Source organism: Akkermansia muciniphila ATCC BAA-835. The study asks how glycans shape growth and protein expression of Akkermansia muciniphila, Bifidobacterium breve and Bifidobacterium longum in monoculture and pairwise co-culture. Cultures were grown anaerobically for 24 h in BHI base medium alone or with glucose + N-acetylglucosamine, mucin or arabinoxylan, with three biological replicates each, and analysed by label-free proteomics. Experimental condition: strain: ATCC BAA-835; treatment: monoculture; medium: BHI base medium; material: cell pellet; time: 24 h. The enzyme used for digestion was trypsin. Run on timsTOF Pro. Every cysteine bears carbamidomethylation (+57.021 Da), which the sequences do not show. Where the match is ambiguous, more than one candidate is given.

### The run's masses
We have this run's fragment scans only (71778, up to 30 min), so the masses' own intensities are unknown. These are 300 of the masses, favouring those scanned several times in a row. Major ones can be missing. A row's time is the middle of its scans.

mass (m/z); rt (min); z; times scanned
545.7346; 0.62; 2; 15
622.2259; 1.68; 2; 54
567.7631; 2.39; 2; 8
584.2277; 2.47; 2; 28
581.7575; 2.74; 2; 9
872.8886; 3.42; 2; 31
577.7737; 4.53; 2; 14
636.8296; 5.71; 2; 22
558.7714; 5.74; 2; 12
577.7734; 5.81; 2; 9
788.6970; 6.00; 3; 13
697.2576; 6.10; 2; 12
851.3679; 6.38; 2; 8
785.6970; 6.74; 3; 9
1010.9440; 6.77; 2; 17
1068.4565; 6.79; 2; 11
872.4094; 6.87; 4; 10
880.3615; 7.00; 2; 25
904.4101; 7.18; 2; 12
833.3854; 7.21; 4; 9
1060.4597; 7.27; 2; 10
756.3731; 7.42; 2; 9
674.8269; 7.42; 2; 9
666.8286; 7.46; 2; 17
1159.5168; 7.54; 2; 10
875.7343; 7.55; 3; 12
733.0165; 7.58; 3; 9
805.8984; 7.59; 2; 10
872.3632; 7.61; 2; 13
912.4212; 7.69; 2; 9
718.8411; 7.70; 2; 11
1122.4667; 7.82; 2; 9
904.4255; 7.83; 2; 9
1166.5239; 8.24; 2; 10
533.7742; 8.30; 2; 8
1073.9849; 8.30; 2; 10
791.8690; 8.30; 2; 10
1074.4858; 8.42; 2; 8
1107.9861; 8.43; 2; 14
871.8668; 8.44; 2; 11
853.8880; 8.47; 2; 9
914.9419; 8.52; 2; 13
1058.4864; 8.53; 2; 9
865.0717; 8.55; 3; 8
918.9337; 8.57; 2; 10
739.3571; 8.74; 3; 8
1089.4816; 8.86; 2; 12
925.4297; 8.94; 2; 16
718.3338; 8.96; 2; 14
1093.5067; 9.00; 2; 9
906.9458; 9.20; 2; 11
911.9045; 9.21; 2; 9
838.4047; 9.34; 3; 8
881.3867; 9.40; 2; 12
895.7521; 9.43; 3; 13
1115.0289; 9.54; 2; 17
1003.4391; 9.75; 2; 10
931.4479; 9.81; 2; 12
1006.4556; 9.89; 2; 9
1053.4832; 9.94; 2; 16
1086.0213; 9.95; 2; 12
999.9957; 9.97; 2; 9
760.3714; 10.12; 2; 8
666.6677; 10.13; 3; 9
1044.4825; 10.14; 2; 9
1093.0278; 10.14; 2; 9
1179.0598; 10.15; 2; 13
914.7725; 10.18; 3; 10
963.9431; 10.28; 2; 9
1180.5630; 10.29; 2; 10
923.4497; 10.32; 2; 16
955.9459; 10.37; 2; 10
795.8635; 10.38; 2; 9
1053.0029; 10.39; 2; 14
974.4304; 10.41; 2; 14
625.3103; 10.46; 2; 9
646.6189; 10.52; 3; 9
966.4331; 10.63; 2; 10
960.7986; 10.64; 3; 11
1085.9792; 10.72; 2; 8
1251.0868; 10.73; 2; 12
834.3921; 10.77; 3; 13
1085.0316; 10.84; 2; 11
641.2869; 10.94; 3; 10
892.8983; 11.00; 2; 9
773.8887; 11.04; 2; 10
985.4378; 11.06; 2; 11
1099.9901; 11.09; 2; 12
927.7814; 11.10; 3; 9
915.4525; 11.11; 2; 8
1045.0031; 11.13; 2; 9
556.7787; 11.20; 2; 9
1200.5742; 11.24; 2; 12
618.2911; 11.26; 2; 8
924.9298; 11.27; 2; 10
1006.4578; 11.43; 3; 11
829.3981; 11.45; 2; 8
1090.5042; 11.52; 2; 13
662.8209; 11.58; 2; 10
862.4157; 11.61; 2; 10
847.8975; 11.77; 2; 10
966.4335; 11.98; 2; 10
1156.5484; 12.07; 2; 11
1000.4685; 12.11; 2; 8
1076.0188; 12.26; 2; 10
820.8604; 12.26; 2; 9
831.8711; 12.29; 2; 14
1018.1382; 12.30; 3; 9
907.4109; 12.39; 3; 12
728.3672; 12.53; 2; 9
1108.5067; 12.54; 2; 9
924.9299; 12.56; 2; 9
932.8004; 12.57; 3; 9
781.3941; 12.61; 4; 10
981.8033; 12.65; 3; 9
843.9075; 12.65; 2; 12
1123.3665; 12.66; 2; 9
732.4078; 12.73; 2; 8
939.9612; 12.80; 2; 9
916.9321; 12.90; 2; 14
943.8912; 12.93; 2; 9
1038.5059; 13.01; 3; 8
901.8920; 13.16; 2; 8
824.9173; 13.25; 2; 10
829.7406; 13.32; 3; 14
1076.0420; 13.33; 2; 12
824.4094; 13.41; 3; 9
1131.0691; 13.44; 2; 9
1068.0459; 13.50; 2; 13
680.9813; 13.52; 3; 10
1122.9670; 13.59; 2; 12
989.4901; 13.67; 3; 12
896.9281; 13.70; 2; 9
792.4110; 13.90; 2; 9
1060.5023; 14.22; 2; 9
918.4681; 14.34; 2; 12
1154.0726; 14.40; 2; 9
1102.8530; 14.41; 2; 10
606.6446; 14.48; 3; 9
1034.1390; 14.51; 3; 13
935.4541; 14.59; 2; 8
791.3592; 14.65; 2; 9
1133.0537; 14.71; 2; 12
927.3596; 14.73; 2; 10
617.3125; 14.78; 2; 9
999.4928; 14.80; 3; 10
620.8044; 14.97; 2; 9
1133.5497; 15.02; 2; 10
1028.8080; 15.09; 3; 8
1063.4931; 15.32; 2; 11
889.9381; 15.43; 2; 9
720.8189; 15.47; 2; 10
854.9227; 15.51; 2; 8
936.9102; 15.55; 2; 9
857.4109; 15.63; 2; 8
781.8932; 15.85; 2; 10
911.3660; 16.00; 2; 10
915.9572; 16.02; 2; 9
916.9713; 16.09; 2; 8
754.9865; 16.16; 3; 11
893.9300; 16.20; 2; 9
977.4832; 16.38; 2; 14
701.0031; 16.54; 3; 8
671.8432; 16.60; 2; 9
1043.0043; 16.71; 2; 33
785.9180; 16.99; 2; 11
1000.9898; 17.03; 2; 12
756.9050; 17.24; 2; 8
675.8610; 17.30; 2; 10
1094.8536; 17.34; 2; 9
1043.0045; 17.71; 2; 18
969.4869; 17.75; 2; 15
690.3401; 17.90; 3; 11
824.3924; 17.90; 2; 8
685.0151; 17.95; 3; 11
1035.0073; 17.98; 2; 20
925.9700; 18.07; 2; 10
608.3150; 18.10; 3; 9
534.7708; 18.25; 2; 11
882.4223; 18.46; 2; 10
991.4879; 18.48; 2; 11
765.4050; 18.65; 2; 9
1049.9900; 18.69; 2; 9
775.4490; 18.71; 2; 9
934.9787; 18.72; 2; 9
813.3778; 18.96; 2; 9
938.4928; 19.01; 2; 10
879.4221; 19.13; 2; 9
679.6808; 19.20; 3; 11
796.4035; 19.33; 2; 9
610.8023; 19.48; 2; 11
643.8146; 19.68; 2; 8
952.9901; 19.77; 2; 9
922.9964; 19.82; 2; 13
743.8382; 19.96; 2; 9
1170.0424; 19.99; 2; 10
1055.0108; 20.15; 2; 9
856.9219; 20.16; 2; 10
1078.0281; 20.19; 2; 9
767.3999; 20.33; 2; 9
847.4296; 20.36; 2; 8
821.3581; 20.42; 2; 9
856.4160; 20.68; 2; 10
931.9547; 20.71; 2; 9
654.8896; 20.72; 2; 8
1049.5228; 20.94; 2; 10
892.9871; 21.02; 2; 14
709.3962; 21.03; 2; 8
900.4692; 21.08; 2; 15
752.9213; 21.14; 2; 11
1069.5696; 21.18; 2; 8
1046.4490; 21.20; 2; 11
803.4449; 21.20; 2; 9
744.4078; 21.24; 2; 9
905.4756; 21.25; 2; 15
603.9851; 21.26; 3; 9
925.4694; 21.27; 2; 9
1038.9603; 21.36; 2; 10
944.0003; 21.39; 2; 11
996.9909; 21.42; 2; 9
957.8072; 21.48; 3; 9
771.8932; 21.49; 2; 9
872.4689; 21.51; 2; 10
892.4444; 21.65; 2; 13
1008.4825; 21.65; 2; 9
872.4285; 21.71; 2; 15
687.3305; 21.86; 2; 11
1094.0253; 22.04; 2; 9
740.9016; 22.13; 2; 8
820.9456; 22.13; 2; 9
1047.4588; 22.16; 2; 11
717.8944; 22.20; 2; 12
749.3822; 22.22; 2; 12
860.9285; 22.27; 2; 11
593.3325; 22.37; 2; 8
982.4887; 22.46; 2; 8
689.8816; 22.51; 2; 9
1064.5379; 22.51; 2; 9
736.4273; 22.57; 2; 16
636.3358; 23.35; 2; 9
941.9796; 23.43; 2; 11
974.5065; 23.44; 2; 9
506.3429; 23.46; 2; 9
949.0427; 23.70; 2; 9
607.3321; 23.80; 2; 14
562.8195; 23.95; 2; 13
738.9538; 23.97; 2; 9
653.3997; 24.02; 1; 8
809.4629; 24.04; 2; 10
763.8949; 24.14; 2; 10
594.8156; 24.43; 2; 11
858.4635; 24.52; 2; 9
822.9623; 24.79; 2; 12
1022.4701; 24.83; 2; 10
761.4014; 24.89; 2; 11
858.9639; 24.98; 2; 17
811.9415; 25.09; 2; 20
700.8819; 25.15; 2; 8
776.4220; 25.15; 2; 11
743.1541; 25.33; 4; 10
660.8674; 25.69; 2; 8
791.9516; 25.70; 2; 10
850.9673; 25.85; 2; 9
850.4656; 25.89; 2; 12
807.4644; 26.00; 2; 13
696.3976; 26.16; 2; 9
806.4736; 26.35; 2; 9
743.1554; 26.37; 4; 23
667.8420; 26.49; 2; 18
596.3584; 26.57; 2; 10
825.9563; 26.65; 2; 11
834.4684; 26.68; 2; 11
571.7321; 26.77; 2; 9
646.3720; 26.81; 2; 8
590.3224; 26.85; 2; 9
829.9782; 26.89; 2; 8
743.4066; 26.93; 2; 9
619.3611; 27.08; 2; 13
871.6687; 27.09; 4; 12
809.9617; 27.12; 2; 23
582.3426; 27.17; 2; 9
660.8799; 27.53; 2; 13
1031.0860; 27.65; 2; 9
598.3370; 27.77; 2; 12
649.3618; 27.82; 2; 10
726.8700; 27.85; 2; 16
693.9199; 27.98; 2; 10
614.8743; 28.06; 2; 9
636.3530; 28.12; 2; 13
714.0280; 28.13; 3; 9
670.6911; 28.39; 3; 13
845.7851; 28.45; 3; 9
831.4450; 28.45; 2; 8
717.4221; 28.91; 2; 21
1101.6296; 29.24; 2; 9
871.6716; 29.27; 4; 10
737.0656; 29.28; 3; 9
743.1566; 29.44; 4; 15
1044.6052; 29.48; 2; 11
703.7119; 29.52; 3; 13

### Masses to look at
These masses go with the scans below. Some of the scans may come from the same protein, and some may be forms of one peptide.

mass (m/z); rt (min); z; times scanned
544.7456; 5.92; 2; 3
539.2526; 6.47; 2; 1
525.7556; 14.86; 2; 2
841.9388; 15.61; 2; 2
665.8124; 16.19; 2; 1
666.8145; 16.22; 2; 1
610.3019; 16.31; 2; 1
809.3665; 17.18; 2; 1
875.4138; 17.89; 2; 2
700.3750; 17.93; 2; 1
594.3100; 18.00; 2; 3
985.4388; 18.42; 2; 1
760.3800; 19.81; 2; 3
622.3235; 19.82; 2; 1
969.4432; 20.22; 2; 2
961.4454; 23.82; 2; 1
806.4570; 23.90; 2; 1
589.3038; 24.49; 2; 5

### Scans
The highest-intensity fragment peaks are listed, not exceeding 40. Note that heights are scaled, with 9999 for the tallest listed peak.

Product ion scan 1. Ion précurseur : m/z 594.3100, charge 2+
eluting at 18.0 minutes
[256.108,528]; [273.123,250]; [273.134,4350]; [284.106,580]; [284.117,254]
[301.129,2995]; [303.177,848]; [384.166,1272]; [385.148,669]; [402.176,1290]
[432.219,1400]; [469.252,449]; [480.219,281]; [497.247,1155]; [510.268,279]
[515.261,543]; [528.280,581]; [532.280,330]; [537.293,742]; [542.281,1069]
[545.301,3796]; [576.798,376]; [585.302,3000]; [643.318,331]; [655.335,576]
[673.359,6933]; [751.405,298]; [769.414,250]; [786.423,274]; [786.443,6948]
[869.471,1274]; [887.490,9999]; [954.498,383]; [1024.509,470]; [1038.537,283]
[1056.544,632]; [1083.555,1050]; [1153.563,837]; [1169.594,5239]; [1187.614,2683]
Peptide: NWTLQLEGAR (prob. 99%)
Protein: DUF6268 domain-containing protein (Amuc_1434, B2UKY3)
What each peak is:
y8 887.490
y7 786.443
y6 673.359
a2 273.134
y5 545.301
parent-H2O²⁺ 585.302
b2 301.129
parent 1187.614
y4 432.219
b3 402.176
b3-H2O 384.166
b4-H2O 497.247
y3 303.177
y9²⁺ 537.293
b3-NH3 385.148
y9-NH3 1056.544
y5-NH3 528.280
b2-NH3 284.106
b4 515.261
b5 643.318
y7-NH3 769.414

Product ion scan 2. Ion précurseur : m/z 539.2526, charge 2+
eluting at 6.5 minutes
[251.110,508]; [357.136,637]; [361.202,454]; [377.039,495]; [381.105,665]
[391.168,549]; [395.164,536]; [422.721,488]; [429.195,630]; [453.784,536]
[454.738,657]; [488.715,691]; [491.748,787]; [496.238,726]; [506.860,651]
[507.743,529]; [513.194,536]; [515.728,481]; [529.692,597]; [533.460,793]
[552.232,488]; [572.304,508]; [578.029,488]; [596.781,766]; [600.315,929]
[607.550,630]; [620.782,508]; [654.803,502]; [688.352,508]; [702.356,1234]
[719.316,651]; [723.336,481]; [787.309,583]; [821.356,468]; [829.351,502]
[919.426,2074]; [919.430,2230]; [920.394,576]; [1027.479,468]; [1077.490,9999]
Peptide: SASMDARPDK (prob. 60%)
Protein: Conserved hypothetical membrane protein (Amuc_0135, B2ULT5), if the peptide is right
What each peak is:
y8 919.430
b7 719.316

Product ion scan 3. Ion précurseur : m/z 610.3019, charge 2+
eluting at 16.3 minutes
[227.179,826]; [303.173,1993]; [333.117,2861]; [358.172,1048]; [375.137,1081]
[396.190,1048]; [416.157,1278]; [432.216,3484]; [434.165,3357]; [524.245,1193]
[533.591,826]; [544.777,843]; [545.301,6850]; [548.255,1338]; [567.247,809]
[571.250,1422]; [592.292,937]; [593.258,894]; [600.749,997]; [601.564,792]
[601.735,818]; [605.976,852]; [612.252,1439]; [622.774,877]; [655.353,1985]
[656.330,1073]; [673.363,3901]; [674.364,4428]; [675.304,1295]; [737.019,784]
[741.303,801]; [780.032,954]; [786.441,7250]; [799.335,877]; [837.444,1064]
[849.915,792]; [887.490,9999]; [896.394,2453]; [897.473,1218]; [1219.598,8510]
Compared with scan 1, this peptide measures about 31.98 Da heavier. The peaks in common include that scan's y3, y4, y5, y6, y7 and y8. Shifted by that mass: scan 1's b2 to 333.117, b3 to 434.165, b5 to 675.304.
Peptide: NW[Dioxidation]TLQLEGAR (prob. 90%)
Protein: DUF6268 domain-containing protein (Amuc_1434, B2UKY3)
What each peak is:
y8 887.490
parent 1219.598
y7 786.441
y5 545.301
y6 673.363
y4 432.216
b3 434.165
b2 333.117
y3 303.173
y6-H2O 655.353
b5 675.304
b3-H2O 416.157
y6-NH3 656.330

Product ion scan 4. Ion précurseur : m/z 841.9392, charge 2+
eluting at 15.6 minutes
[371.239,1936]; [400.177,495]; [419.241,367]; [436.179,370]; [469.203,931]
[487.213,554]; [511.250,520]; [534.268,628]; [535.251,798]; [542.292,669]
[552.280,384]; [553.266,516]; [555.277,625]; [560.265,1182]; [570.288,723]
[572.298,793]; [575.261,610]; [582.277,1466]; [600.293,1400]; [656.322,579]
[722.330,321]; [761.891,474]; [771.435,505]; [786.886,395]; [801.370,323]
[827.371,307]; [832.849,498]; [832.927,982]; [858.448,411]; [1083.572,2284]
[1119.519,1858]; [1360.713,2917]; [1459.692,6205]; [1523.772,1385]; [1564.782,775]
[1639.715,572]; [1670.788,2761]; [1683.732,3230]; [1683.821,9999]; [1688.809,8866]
Peptide: VNDASLPQSATDIPVR (prob. 90%)
Protein: Conserved hypothetical membrane protein (Amuc_0135, B2ULT5)
What each peak is:
y10 1083.572
y3 371.239
b6-H2O 582.277
b6 600.293
parent-H2O²⁺ 832.927
b5-H2O 469.203
a6 572.298
y10²⁺ 542.292
b5 487.213
y7 771.435
b4 400.177

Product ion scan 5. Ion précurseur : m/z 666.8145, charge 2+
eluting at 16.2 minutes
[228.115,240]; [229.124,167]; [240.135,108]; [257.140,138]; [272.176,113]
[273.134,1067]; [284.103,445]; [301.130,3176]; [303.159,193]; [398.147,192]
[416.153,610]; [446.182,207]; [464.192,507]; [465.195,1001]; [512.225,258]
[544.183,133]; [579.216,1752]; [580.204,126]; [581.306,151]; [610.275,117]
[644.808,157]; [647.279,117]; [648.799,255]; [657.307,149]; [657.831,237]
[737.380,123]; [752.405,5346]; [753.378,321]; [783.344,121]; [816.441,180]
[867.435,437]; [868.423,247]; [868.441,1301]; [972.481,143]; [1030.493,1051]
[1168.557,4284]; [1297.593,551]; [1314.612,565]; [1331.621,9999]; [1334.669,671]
Peptide: YHYDPGFYLR isolated at M+2 (prob. 70%)
Protein: DUF6268 domain-containing protein (Amuc_1434, B2UKY3), if the peptide is right
What each peak is:
y6 752.405
b2 301.130
b4 579.216
y7 isotope 868.441
a2 273.134
y8 1030.493
internal HYD 416.153
b3 464.192
y7 867.435
b3-H2O 446.182
y4-NH3 581.306
parent-NH3²⁺ 657.307

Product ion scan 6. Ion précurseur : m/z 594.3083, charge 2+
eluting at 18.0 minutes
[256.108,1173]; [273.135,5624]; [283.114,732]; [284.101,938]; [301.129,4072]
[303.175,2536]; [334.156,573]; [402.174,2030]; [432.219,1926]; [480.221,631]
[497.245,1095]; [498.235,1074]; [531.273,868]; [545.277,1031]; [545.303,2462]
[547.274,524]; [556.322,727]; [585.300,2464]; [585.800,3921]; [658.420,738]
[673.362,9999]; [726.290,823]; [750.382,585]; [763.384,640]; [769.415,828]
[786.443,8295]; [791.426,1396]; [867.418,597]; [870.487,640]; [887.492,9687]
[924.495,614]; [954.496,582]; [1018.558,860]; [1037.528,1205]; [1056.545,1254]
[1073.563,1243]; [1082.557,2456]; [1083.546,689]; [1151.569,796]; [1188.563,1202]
The same precursor as scan 1 and at about the same time. Shared peaks include scan 1's b2, b3, y3, y4, y5, y6, y7 and y8.
Peptide: NWTLQLEGAR (prob. 99%)
Protein: DUF6268 domain-containing protein (Amuc_1434, B2UKY3)
What each peak is:
y6 673.362
y8 887.492
y7 786.443
a2 273.135
b2 301.129
parent-NH3²⁺ 585.800
y3 303.175
parent-H2O²⁺ 585.300
y5 545.303
b3 402.174
y4 432.219
y9-NH3 1056.545
y9 1073.563
b4-H2O 497.245
b4-NH3 498.235
b2-NH3 284.101
y7-NH3 769.415
b2-H2O 283.114

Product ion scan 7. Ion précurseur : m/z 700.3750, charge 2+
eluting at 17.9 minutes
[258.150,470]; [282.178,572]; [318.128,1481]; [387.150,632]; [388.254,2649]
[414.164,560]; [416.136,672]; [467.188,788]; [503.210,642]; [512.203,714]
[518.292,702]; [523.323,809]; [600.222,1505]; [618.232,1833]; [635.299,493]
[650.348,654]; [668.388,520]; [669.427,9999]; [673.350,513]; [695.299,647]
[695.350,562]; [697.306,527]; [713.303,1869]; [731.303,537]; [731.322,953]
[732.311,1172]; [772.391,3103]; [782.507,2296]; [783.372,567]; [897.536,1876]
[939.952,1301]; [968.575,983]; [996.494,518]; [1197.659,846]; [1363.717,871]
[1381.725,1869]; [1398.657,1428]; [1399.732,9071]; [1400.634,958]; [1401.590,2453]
Peptide: TTDGGADIPALLQK (prob. 99%)
Protein: Conserved hypothetical membrane protein (Amuc_0135, B2ULT5)
What each peak is:
y6 669.427
parent 1399.732
y3 388.254
y7 782.507
y8 897.536
b8-H2O 713.303
b7 618.232
b7-H2O 600.222
b3 318.128
y9 968.575
b8 731.322
y12 1197.659
internal PALLQ 523.323
b6 503.210
internal IPA 282.178
b5-H2O 414.164

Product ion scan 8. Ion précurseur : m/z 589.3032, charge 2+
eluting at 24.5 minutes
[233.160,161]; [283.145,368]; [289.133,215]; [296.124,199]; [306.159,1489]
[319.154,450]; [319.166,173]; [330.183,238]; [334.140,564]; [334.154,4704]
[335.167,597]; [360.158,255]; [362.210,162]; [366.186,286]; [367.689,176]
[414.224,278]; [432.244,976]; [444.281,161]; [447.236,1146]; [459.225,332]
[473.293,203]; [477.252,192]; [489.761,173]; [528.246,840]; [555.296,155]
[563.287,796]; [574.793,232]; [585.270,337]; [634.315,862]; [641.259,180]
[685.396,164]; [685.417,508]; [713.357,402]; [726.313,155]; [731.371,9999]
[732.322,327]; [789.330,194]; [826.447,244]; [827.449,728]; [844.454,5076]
Peptide: FWLPAMLDGK (prob. 99%)
Protein: Oxidized purine nucleoside triphosphate hydrolase (Amuc_0076, B2ULD2)
What each peak is:
y7 731.371
y8 844.454
b2 334.154
a2 306.159
b3 447.236
y4 432.244
y6 634.315
internal PAMLD 528.246
y5 563.287
y7-H2O 713.357
internal PAMLDG 585.270
y7²⁺ 366.186
y8-NH3²⁺ 414.224
internal MLD 360.158
y8-H2O 826.447
y3 319.166

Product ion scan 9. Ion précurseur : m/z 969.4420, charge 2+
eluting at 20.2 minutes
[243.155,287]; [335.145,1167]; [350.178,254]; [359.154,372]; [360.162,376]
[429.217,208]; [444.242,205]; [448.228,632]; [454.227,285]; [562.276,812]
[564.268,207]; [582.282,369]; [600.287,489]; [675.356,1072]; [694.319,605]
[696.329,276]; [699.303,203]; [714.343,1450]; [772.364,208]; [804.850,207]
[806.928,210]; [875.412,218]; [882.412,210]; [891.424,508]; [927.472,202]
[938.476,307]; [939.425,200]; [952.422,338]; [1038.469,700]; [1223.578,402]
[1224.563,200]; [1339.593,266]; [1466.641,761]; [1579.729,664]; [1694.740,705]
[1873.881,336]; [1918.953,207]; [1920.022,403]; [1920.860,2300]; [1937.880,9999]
Peptide: GSVDIQNWM[Oxidation]TDLNLCR (prob. 99%)
Protein: DUF6268 domain-containing protein (Amuc_1434, B2UKY3)
What each peak is:
parent 1937.880
b7 714.343
y2 335.145
y5 675.356
y4 562.276
y11 1466.641
y13 1694.740
y8 1038.469
y12 1579.729
y3 448.228
y7 891.424
b6 600.287
b4 359.154
b6-H2O 582.282
b5-H2O 454.227
b7-H2O 696.329
b8-H2O 882.412
y6-H2O 772.364
y9 1224.563

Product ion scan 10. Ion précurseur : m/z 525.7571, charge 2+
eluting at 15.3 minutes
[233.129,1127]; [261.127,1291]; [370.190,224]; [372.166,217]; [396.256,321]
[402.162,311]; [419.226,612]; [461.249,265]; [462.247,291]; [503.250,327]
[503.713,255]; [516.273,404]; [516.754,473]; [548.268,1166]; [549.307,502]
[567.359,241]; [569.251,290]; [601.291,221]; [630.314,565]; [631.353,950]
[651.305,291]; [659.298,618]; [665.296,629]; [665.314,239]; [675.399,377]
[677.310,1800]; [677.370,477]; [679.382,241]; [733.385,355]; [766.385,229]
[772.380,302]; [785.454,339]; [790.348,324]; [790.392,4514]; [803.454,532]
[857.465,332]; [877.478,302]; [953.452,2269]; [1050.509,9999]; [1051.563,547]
Peptide: PYLEESGAGK (prob. 99%)
Protein: Conserved hypothetical membrane protein (Amuc_0135, B2ULT5)
What each peak is:
parent 1050.509
y8 790.392
y9 953.452
y7 677.310
b2 261.127
y6 548.268
a2 233.129
y7-H2O 659.298
y5 419.226
parent-H2O²⁺ 516.754
b4 503.250
y8-H2O 772.380

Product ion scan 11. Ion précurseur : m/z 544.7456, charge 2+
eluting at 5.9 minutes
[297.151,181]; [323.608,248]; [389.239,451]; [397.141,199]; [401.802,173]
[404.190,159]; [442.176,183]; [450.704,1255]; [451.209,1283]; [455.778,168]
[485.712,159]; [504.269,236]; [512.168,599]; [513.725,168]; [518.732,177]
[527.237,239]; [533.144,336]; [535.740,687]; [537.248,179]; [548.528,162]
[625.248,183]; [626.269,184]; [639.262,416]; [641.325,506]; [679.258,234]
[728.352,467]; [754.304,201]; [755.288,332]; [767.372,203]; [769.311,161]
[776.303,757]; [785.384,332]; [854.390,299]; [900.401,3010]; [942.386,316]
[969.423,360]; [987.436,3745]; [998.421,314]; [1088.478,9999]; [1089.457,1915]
Peptide: TSN[Deamidated]GSHDLEK (prob. 99%)
Protein: DUF6268 domain-containing protein (Amuc_1434, B2UKY3)
What each peak is:
parent 1088.478
y9 987.436
y8 900.401
y8²⁺ isotope 451.209
y8²⁺ 450.704
parent-H2O²⁺ 535.740
y5 641.325
y6 728.352
y3 389.239
y9-H2O 969.423
y7 785.384
b9 942.386
y4 504.269
y7-H2O 767.372
y9-NH3²⁺ 485.712

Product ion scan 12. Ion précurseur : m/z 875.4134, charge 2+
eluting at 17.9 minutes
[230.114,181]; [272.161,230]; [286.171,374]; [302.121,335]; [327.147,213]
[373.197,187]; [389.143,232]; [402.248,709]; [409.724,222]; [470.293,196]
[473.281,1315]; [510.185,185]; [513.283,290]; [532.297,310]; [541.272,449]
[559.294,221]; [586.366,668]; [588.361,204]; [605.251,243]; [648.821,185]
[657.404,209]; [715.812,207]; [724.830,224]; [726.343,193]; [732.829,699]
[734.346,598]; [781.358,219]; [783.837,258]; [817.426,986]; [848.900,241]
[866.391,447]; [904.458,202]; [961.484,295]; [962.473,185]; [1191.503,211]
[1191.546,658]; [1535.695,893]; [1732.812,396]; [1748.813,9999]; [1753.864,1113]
Peptide: TLASWDDGSCALAQVR (prob. 99%)
Protein: Conserved hypothetical membrane protein (Amuc_0135, B2ULT5)
What each peak is:
y4 473.281
y7 817.426
y14 1535.695
y3 402.248
y13²⁺ 732.829
y5 586.366
y11 1191.546
b5-H2O 541.272
b3 286.171
y9 961.484
internal SWD 389.143
internal LAS 272.161
b5 559.294
y6 657.404
y8 904.458

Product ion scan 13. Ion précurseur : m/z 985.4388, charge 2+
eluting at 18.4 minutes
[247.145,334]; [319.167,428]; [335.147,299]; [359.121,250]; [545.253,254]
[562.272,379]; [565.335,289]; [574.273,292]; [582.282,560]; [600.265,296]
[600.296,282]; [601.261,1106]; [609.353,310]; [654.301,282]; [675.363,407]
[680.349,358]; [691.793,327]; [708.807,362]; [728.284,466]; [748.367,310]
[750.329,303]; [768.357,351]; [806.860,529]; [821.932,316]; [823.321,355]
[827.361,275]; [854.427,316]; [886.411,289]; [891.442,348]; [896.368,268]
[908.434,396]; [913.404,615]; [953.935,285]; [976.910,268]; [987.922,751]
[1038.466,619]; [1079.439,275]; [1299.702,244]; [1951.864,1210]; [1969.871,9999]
Peptide: GSVDIQNW[Dioxidation]M[Oxidation]TDLNLCR (prob. 40%)
Protein: DUF6268 domain-containing protein (Amuc_1434, B2UKY3), if the peptide is right
What each peak is:
parent 1969.871
y8 1038.466
y14²⁺ 913.404
b6-H2O 582.282
y5 675.363
y4 562.272
y7 891.442
y2 335.147
b6 600.296
b9 1079.439
parent-NH3²⁺ 976.910
y4-NH3 545.253

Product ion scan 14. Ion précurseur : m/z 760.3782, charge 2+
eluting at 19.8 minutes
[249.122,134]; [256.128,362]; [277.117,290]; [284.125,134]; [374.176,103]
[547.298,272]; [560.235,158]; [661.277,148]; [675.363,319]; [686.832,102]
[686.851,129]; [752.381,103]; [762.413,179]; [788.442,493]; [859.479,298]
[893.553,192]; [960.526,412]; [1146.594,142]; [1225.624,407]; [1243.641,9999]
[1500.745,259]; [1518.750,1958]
Peptide: FEPGETALQCVLR (prob. 99%)
Protein: Oxidized purine nucleoside triphosphate hydrolase (Amuc_0076, B2ULD2)
What each peak is:
y11 1243.641
y6 788.442
y8 960.526
y11-H2O 1225.624
y5 675.363
y7 859.479
b2 277.117
y4 547.298
b5 560.235
b6 661.277
y10 1146.594
a2 249.122
internal EPG 284.125
y12²⁺ 686.851
b3 374.176

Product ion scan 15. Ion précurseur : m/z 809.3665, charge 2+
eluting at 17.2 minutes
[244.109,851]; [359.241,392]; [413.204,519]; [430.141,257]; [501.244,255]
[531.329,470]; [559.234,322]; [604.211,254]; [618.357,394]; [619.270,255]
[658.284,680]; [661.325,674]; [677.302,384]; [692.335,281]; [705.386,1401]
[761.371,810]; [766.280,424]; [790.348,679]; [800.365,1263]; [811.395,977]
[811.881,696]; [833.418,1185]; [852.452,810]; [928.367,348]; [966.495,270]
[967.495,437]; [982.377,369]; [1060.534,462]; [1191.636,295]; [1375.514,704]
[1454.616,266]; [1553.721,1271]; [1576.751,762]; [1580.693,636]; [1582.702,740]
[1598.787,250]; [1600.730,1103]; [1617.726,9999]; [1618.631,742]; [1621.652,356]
Peptide: M[Oxidation]SSGSWNFSSTAALR (prob. 99%)
Protein: DUF6268 domain-containing protein (Amuc_1434, B2UKY3)
What each peak is:
parent 1617.726
y7 705.386
parent-H2O²⁺ 800.365
y8 852.452
y5 531.329
b7 766.280
y6 618.357
y3 359.241
b9-H2O 982.377
y13²⁺ 692.335
y9 966.495

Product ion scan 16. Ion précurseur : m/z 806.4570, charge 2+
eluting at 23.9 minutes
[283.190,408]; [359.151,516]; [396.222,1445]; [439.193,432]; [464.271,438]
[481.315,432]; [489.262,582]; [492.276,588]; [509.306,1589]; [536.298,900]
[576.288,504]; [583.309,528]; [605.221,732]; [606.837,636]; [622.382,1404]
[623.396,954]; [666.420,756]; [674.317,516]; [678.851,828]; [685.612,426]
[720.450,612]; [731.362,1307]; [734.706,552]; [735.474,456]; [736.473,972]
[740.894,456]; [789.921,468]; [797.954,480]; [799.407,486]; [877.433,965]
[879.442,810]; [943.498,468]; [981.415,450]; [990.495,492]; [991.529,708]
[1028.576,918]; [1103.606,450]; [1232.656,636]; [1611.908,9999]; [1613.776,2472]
Peptide: PLANILIFGPSGEVGK (prob. 90%)
Protein: Conserved hypothetical membrane protein (Amuc_0135, B2ULT5)
What each peak is:
parent 1611.908
b5 509.306
b4 396.222
b6 622.382
y9 877.433
b5-NH3 492.276
y5 489.262
y6 576.288
parent-NH3²⁺ 797.954
b7 735.474
y11 1103.606

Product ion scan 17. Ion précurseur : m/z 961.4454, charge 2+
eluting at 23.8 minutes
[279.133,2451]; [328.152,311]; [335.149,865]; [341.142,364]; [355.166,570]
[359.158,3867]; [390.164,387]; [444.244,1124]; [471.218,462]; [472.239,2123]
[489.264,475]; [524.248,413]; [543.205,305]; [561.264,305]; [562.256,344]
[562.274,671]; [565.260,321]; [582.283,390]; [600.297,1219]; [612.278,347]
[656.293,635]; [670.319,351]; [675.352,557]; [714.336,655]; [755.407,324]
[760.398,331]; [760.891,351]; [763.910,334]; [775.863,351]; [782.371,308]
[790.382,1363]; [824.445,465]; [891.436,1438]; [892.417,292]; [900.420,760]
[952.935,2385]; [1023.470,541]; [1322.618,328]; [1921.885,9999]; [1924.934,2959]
Against scan 9, this peptide measures about 15.99 Da lighter. The peaks in common include that scan's b4, b6, b7, y2, y4, y5 and y7.
Peptide: GSVDIQNWMTDLNLCR (prob. 99%)
Protein: DUF6268 domain-containing protein (Amuc_1434, B2UKY3)
What each peak is:
parent 1921.885
b4 359.158
parent-NH3²⁺ 952.935
b5 472.239
y7 891.436
y6 790.382
b6 600.297
a5 444.244
y2 335.149
b8 900.420
y4 562.274
b7 714.336
y5 675.352
internal DIQN 471.218
b6-H2O 582.283
b4-H2O 341.142
y12²⁺ 782.371

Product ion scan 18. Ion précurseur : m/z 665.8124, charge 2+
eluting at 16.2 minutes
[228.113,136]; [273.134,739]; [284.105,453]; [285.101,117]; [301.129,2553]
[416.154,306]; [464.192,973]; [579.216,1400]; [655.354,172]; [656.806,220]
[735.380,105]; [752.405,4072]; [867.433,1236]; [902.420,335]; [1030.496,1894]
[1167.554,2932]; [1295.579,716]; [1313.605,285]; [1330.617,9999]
Peptide: YHYDPGFYLR (prob. 99%)
Protein: DUF6268 domain-containing protein (Amuc_1434, B2UKY3)
What each peak is:
parent 1330.617
y6 752.405
y9 1167.554
b2 301.129
y8 1030.496
b4 579.216
y7 867.433
b3 464.192
a2 273.134
internal HYD 416.154
parent-H2O²⁺ 656.806
y5 655.354
y6-NH3 735.380

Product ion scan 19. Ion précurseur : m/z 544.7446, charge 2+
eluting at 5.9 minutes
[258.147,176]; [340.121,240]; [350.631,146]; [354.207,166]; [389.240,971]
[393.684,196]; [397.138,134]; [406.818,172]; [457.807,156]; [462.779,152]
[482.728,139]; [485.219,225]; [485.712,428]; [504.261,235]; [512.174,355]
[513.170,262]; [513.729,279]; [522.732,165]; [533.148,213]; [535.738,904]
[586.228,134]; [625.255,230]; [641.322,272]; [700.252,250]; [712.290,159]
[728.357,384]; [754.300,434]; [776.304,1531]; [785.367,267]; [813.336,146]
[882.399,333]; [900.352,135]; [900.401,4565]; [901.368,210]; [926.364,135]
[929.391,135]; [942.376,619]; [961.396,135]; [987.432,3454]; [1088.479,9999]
Same precursor as scan 11 and at about the same time. Recurring here: scan 11's b9, y3, y4, y5, y6, y7, y8 and y9.
Peptide: TSN[Deamidated]GSHDLEK (prob. 95%)
Protein: DUF6268 domain-containing protein (Amuc_1434, B2UKY3)
What each peak is:
parent 1088.479
y8 900.401
y9 987.432
y3 389.240
parent-H2O²⁺ 535.738
b9 942.376
y9-NH3²⁺ 485.712
y6 728.357
y8-H2O 882.399
y5 641.322
y7 785.367
b7 700.252
y4 504.261
y9-H2O²⁺ 485.219
y2-H2O 258.147
b7²⁺ 350.631
b8 813.336

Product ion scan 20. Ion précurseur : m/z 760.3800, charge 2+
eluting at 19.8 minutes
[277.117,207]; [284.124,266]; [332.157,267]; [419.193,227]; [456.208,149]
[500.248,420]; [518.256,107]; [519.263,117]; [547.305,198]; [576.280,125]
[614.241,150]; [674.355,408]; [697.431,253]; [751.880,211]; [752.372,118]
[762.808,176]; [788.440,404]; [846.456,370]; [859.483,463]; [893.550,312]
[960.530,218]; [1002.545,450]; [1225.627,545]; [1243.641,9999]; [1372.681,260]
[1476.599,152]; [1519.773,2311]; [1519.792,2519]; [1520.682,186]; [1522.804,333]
The same precursor as scan 14 and at about the same time. The peaks in common include that scan's b2, y4, y6, y7, y8 and y11.
Peptide: FEPGETALQCVLR (prob. 99%)
Protein: Oxidized purine nucleoside triphosphate hydrolase (Amuc_0076, B2ULD2)
What each peak is:
y11 1243.641
y11-H2O 1225.627
y7 859.483
y6 788.440
internal EPG 284.124
y12 1372.681
y8 960.530
parent-NH3²⁺ 751.880
b2 277.117
y4 547.305
internal PGETA 456.208

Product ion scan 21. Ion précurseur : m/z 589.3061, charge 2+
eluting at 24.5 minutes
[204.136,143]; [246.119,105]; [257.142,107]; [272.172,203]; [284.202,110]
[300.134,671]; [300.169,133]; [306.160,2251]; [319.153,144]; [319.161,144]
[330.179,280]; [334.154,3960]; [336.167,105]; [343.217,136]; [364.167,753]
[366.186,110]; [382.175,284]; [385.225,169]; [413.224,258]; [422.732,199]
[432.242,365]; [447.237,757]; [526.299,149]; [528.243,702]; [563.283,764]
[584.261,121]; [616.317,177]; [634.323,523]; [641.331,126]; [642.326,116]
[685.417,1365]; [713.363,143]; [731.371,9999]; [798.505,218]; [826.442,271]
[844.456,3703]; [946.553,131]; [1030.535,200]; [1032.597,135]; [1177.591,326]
The same precursor as scan 8 and at about the same time. Recurring here: that scan's b3, y3, y4, y5, y6, y7, y7²⁺ and y8.
Peptide: FWLPAMLDGK (prob. 99%)
Protein: Oxidized purine nucleoside triphosphate hydrolase (Amuc_0076, B2ULD2)
What each peak is:
y7 731.371
b2 334.154
y8 844.456
a2 306.160
y5 563.283
b3 447.237
internal PAMLD 528.243
internal PAM 300.134
y6 634.323
y4 432.242
y8-H2O 826.442
internal WL-CO 272.172
y9 1030.535
y8²⁺ 422.732
y3 319.161
y2 204.136
y7-H2O 713.363
internal WL 300.169
y7²⁺ 366.186

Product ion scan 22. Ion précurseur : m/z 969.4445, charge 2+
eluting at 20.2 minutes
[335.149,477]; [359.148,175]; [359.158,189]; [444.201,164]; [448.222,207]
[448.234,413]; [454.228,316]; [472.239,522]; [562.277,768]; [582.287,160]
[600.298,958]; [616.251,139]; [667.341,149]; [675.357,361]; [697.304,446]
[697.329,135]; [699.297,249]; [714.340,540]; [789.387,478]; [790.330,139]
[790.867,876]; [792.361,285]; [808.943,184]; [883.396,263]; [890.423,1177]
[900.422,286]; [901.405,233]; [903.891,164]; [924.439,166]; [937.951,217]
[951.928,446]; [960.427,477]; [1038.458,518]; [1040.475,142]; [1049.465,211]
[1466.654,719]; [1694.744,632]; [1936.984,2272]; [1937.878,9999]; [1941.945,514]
The same precursor as scan 9 and at about the same time. Recurring here: scan 9's b7, y2, y3, y4, y5, y8, y11 and y13.
Peptide: GSVDIQNWM[Oxidation]TDLNLCR (prob. 99%)
Protein: DUF6268 domain-containing protein (Amuc_1434, B2UKY3)
What each peak is:
parent 1937.878
b6 600.298
y4 562.277
y11 1466.654
y13 1694.744
b7 714.340
b5 472.239
y8 1038.458
y2 335.149
parent-H2O²⁺ 960.427
b7-NH3 697.304
y3 448.234
y5 675.357
b5-H2O 454.228
b8 900.422
b8-NH3 883.396
b4 359.158
b6-H2O 582.287

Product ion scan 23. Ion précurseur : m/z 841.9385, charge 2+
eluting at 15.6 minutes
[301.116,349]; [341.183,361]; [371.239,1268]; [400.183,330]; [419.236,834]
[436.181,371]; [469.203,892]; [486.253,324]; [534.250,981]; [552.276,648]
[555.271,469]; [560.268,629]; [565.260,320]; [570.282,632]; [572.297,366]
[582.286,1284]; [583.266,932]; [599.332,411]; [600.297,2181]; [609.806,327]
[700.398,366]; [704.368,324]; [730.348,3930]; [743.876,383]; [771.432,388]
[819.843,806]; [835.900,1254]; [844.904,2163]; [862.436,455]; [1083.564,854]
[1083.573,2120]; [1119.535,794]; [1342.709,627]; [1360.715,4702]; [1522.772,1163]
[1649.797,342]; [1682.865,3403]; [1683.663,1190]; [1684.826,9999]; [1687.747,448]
Same precursor as scan 4 and at about the same time. Shared peaks include scan 4's b4, b6, y3, y7 and y10.
Peptide: VNDASLPQSATDIPVR (prob. 90%)
Protein: Conserved hypothetical membrane protein (Amuc_0135, B2ULT5)
What each peak is:
parent 1682.865
b6 600.297
y10 1083.573
b6-H2O 582.286
y3 371.239
b6-NH3 583.266
b5-H2O 469.203
y7 771.432
y6 700.398
b4 400.183

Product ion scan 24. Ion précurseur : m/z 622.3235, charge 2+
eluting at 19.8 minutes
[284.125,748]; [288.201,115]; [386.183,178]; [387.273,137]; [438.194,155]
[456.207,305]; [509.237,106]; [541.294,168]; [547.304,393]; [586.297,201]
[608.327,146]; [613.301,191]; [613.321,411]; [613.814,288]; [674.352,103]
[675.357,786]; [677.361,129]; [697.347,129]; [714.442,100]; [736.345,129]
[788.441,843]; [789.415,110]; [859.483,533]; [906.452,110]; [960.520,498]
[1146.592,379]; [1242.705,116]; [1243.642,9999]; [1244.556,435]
Against scan 14, the neutral mass is about 276.11 Da lighter. The peaks in common include that scan's y4, y5, y6, y7, y8 and y10. Shifted by that mass: that scan's b5 to 284.125 (b3 here).
Peptide: PGETALQCVLR (prob. 99%)
Protein: Oxidized purine nucleoside triphosphate hydrolase (Amuc_0076, B2ULD2)
What each peak is:
parent 1243.642
y6 788.441
y5 675.357
b3 284.125
y7 859.483
y8 960.520
parent-H2O²⁺ 613.321
y4 547.304
y10 1146.592
b5 456.207
parent-NH3²⁺ 613.814
b5-H2O 438.194
y3 387.273
b7 697.347
y2 288.201

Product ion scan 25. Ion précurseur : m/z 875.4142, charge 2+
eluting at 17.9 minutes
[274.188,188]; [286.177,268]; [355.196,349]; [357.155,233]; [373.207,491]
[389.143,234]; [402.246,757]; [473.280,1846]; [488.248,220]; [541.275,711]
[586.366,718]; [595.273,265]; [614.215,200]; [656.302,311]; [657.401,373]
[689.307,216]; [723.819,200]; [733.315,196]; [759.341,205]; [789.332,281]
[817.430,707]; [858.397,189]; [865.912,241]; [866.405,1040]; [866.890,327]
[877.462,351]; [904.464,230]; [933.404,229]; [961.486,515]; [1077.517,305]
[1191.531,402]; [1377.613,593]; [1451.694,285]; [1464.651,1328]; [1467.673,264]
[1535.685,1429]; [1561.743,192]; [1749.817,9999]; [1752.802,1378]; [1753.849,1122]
The same precursor as scan 12 and at about the same time. Shared peaks include scan 12's y4, y5, y6, y7, y8, y9, y11 and y14.
Peptide: TLASWDDGSCALAQVR (prob. 99%)
Protein: Conserved hypothetical membrane protein (Amuc_0135, B2ULT5)
What each peak is:
parent 1749.817
y4 473.280
y14 1535.685
y13 1464.651
parent-H2O²⁺ 866.405
y3 402.246
y5 586.366
b5-H2O 541.275
y7 817.430
y12 1377.613
y9 961.486
b4 373.207
y11 1191.531
y6 657.401
b4-H2O 355.196
parent-NH3²⁺ 866.890
b6-H2O 656.302
b7 789.332
b3 286.177
internal SWD 389.143
y8 904.464
b9 933.404
y12²⁺ 689.307
y14-H2O²⁺ 759.341
y13-H2O²⁺ 723.819
y2 274.188

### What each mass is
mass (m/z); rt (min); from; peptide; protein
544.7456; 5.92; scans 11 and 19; TSN[Deamidated]GSHDLEK; DUF6268 domain-containing protein (B2UKY3)
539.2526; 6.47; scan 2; SASMDARPDK (uncertain); Conserved hypothetical membrane protein (B2ULT5), if the peptide is right
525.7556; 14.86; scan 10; PYLEESGAGK; Conserved hypothetical membrane protein (B2ULT5)
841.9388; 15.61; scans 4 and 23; VNDASLPQSATDIPVR; Conserved hypothetical membrane protein (B2ULT5)
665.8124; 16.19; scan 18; YHYDPGFYLR; DUF6268 domain-containing protein (B2UKY3)
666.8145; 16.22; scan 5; YHYDPGFYLR isolated at M+2 (uncertain); DUF6268 domain-containing protein (B2UKY3), if the peptide is right
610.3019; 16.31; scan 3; NW[Dioxidation]TLQLEGAR; DUF6268 domain-containing protein (B2UKY3)
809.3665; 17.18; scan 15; M[Oxidation]SSGSWNFSSTAALR; DUF6268 domain-containing protein (B2UKY3)
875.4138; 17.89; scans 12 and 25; TLASWDDGSCALAQVR; Conserved hypothetical membrane protein (B2ULT5)
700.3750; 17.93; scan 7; TTDGGADIPALLQK; Conserved hypothetical membrane protein (B2ULT5)
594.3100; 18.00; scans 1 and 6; NWTLQLEGAR; DUF6268 domain-containing protein (B2UKY3)
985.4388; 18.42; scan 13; GSVDIQNW[Dioxidation]M[Oxidation]TDLNLCR (only a guess); DUF6268 domain-containing protein (B2UKY3), if the peptide is right
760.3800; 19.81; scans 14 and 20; FEPGETALQCVLR; Oxidized purine nucleoside triphosphate hydrolase (B2ULD2)
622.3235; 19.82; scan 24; PGETALQCVLR; Oxidized purine nucleoside triphosphate hydrolase (B2ULD2)
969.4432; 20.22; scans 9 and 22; GSVDIQNWM[Oxidation]TDLNLCR; DUF6268 domain-containing protein (B2UKY3)
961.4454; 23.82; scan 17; GSVDIQNWMTDLNLCR; DUF6268 domain-containing protein (B2UKY3)
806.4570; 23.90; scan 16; PLANILIFGPSGEVGK; Conserved hypothetical membrane protein (B2ULT5)
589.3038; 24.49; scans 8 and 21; FWLPAMLDGK; Oxidized purine nucleoside triphosphate hydrolase (B2ULD2)

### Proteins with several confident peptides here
- Scans 1, 3, 6, 9, 11, 15, 17, 18, 19 and 22: 5 peptides of DUF6268 domain-containing protein (Amuc_1434, B2UKY3). These scans cover residues 83-113, 215-224 and 300-319 of its 326 residues. Scans 5 and 13 may belong here too.
- Scans 4, 7, 10, 12, 16, 23 and 25: 5 peptides of Conserved hypothetical membrane protein (Amuc_0135, B2ULT5). These scans cover residues 159-172, 175-184, 329-344, 476-491 and 540-555 of its 660 residues. Scan 2 may belong here too.
- Scans 8, 14, 20, 21 and 24: 3 peptides of Oxidized purine nucleoside triphosphate hydrolase (Amuc_0076, B2ULD2). These scans cover residues 52-64 and 136-145 of its 167 residues.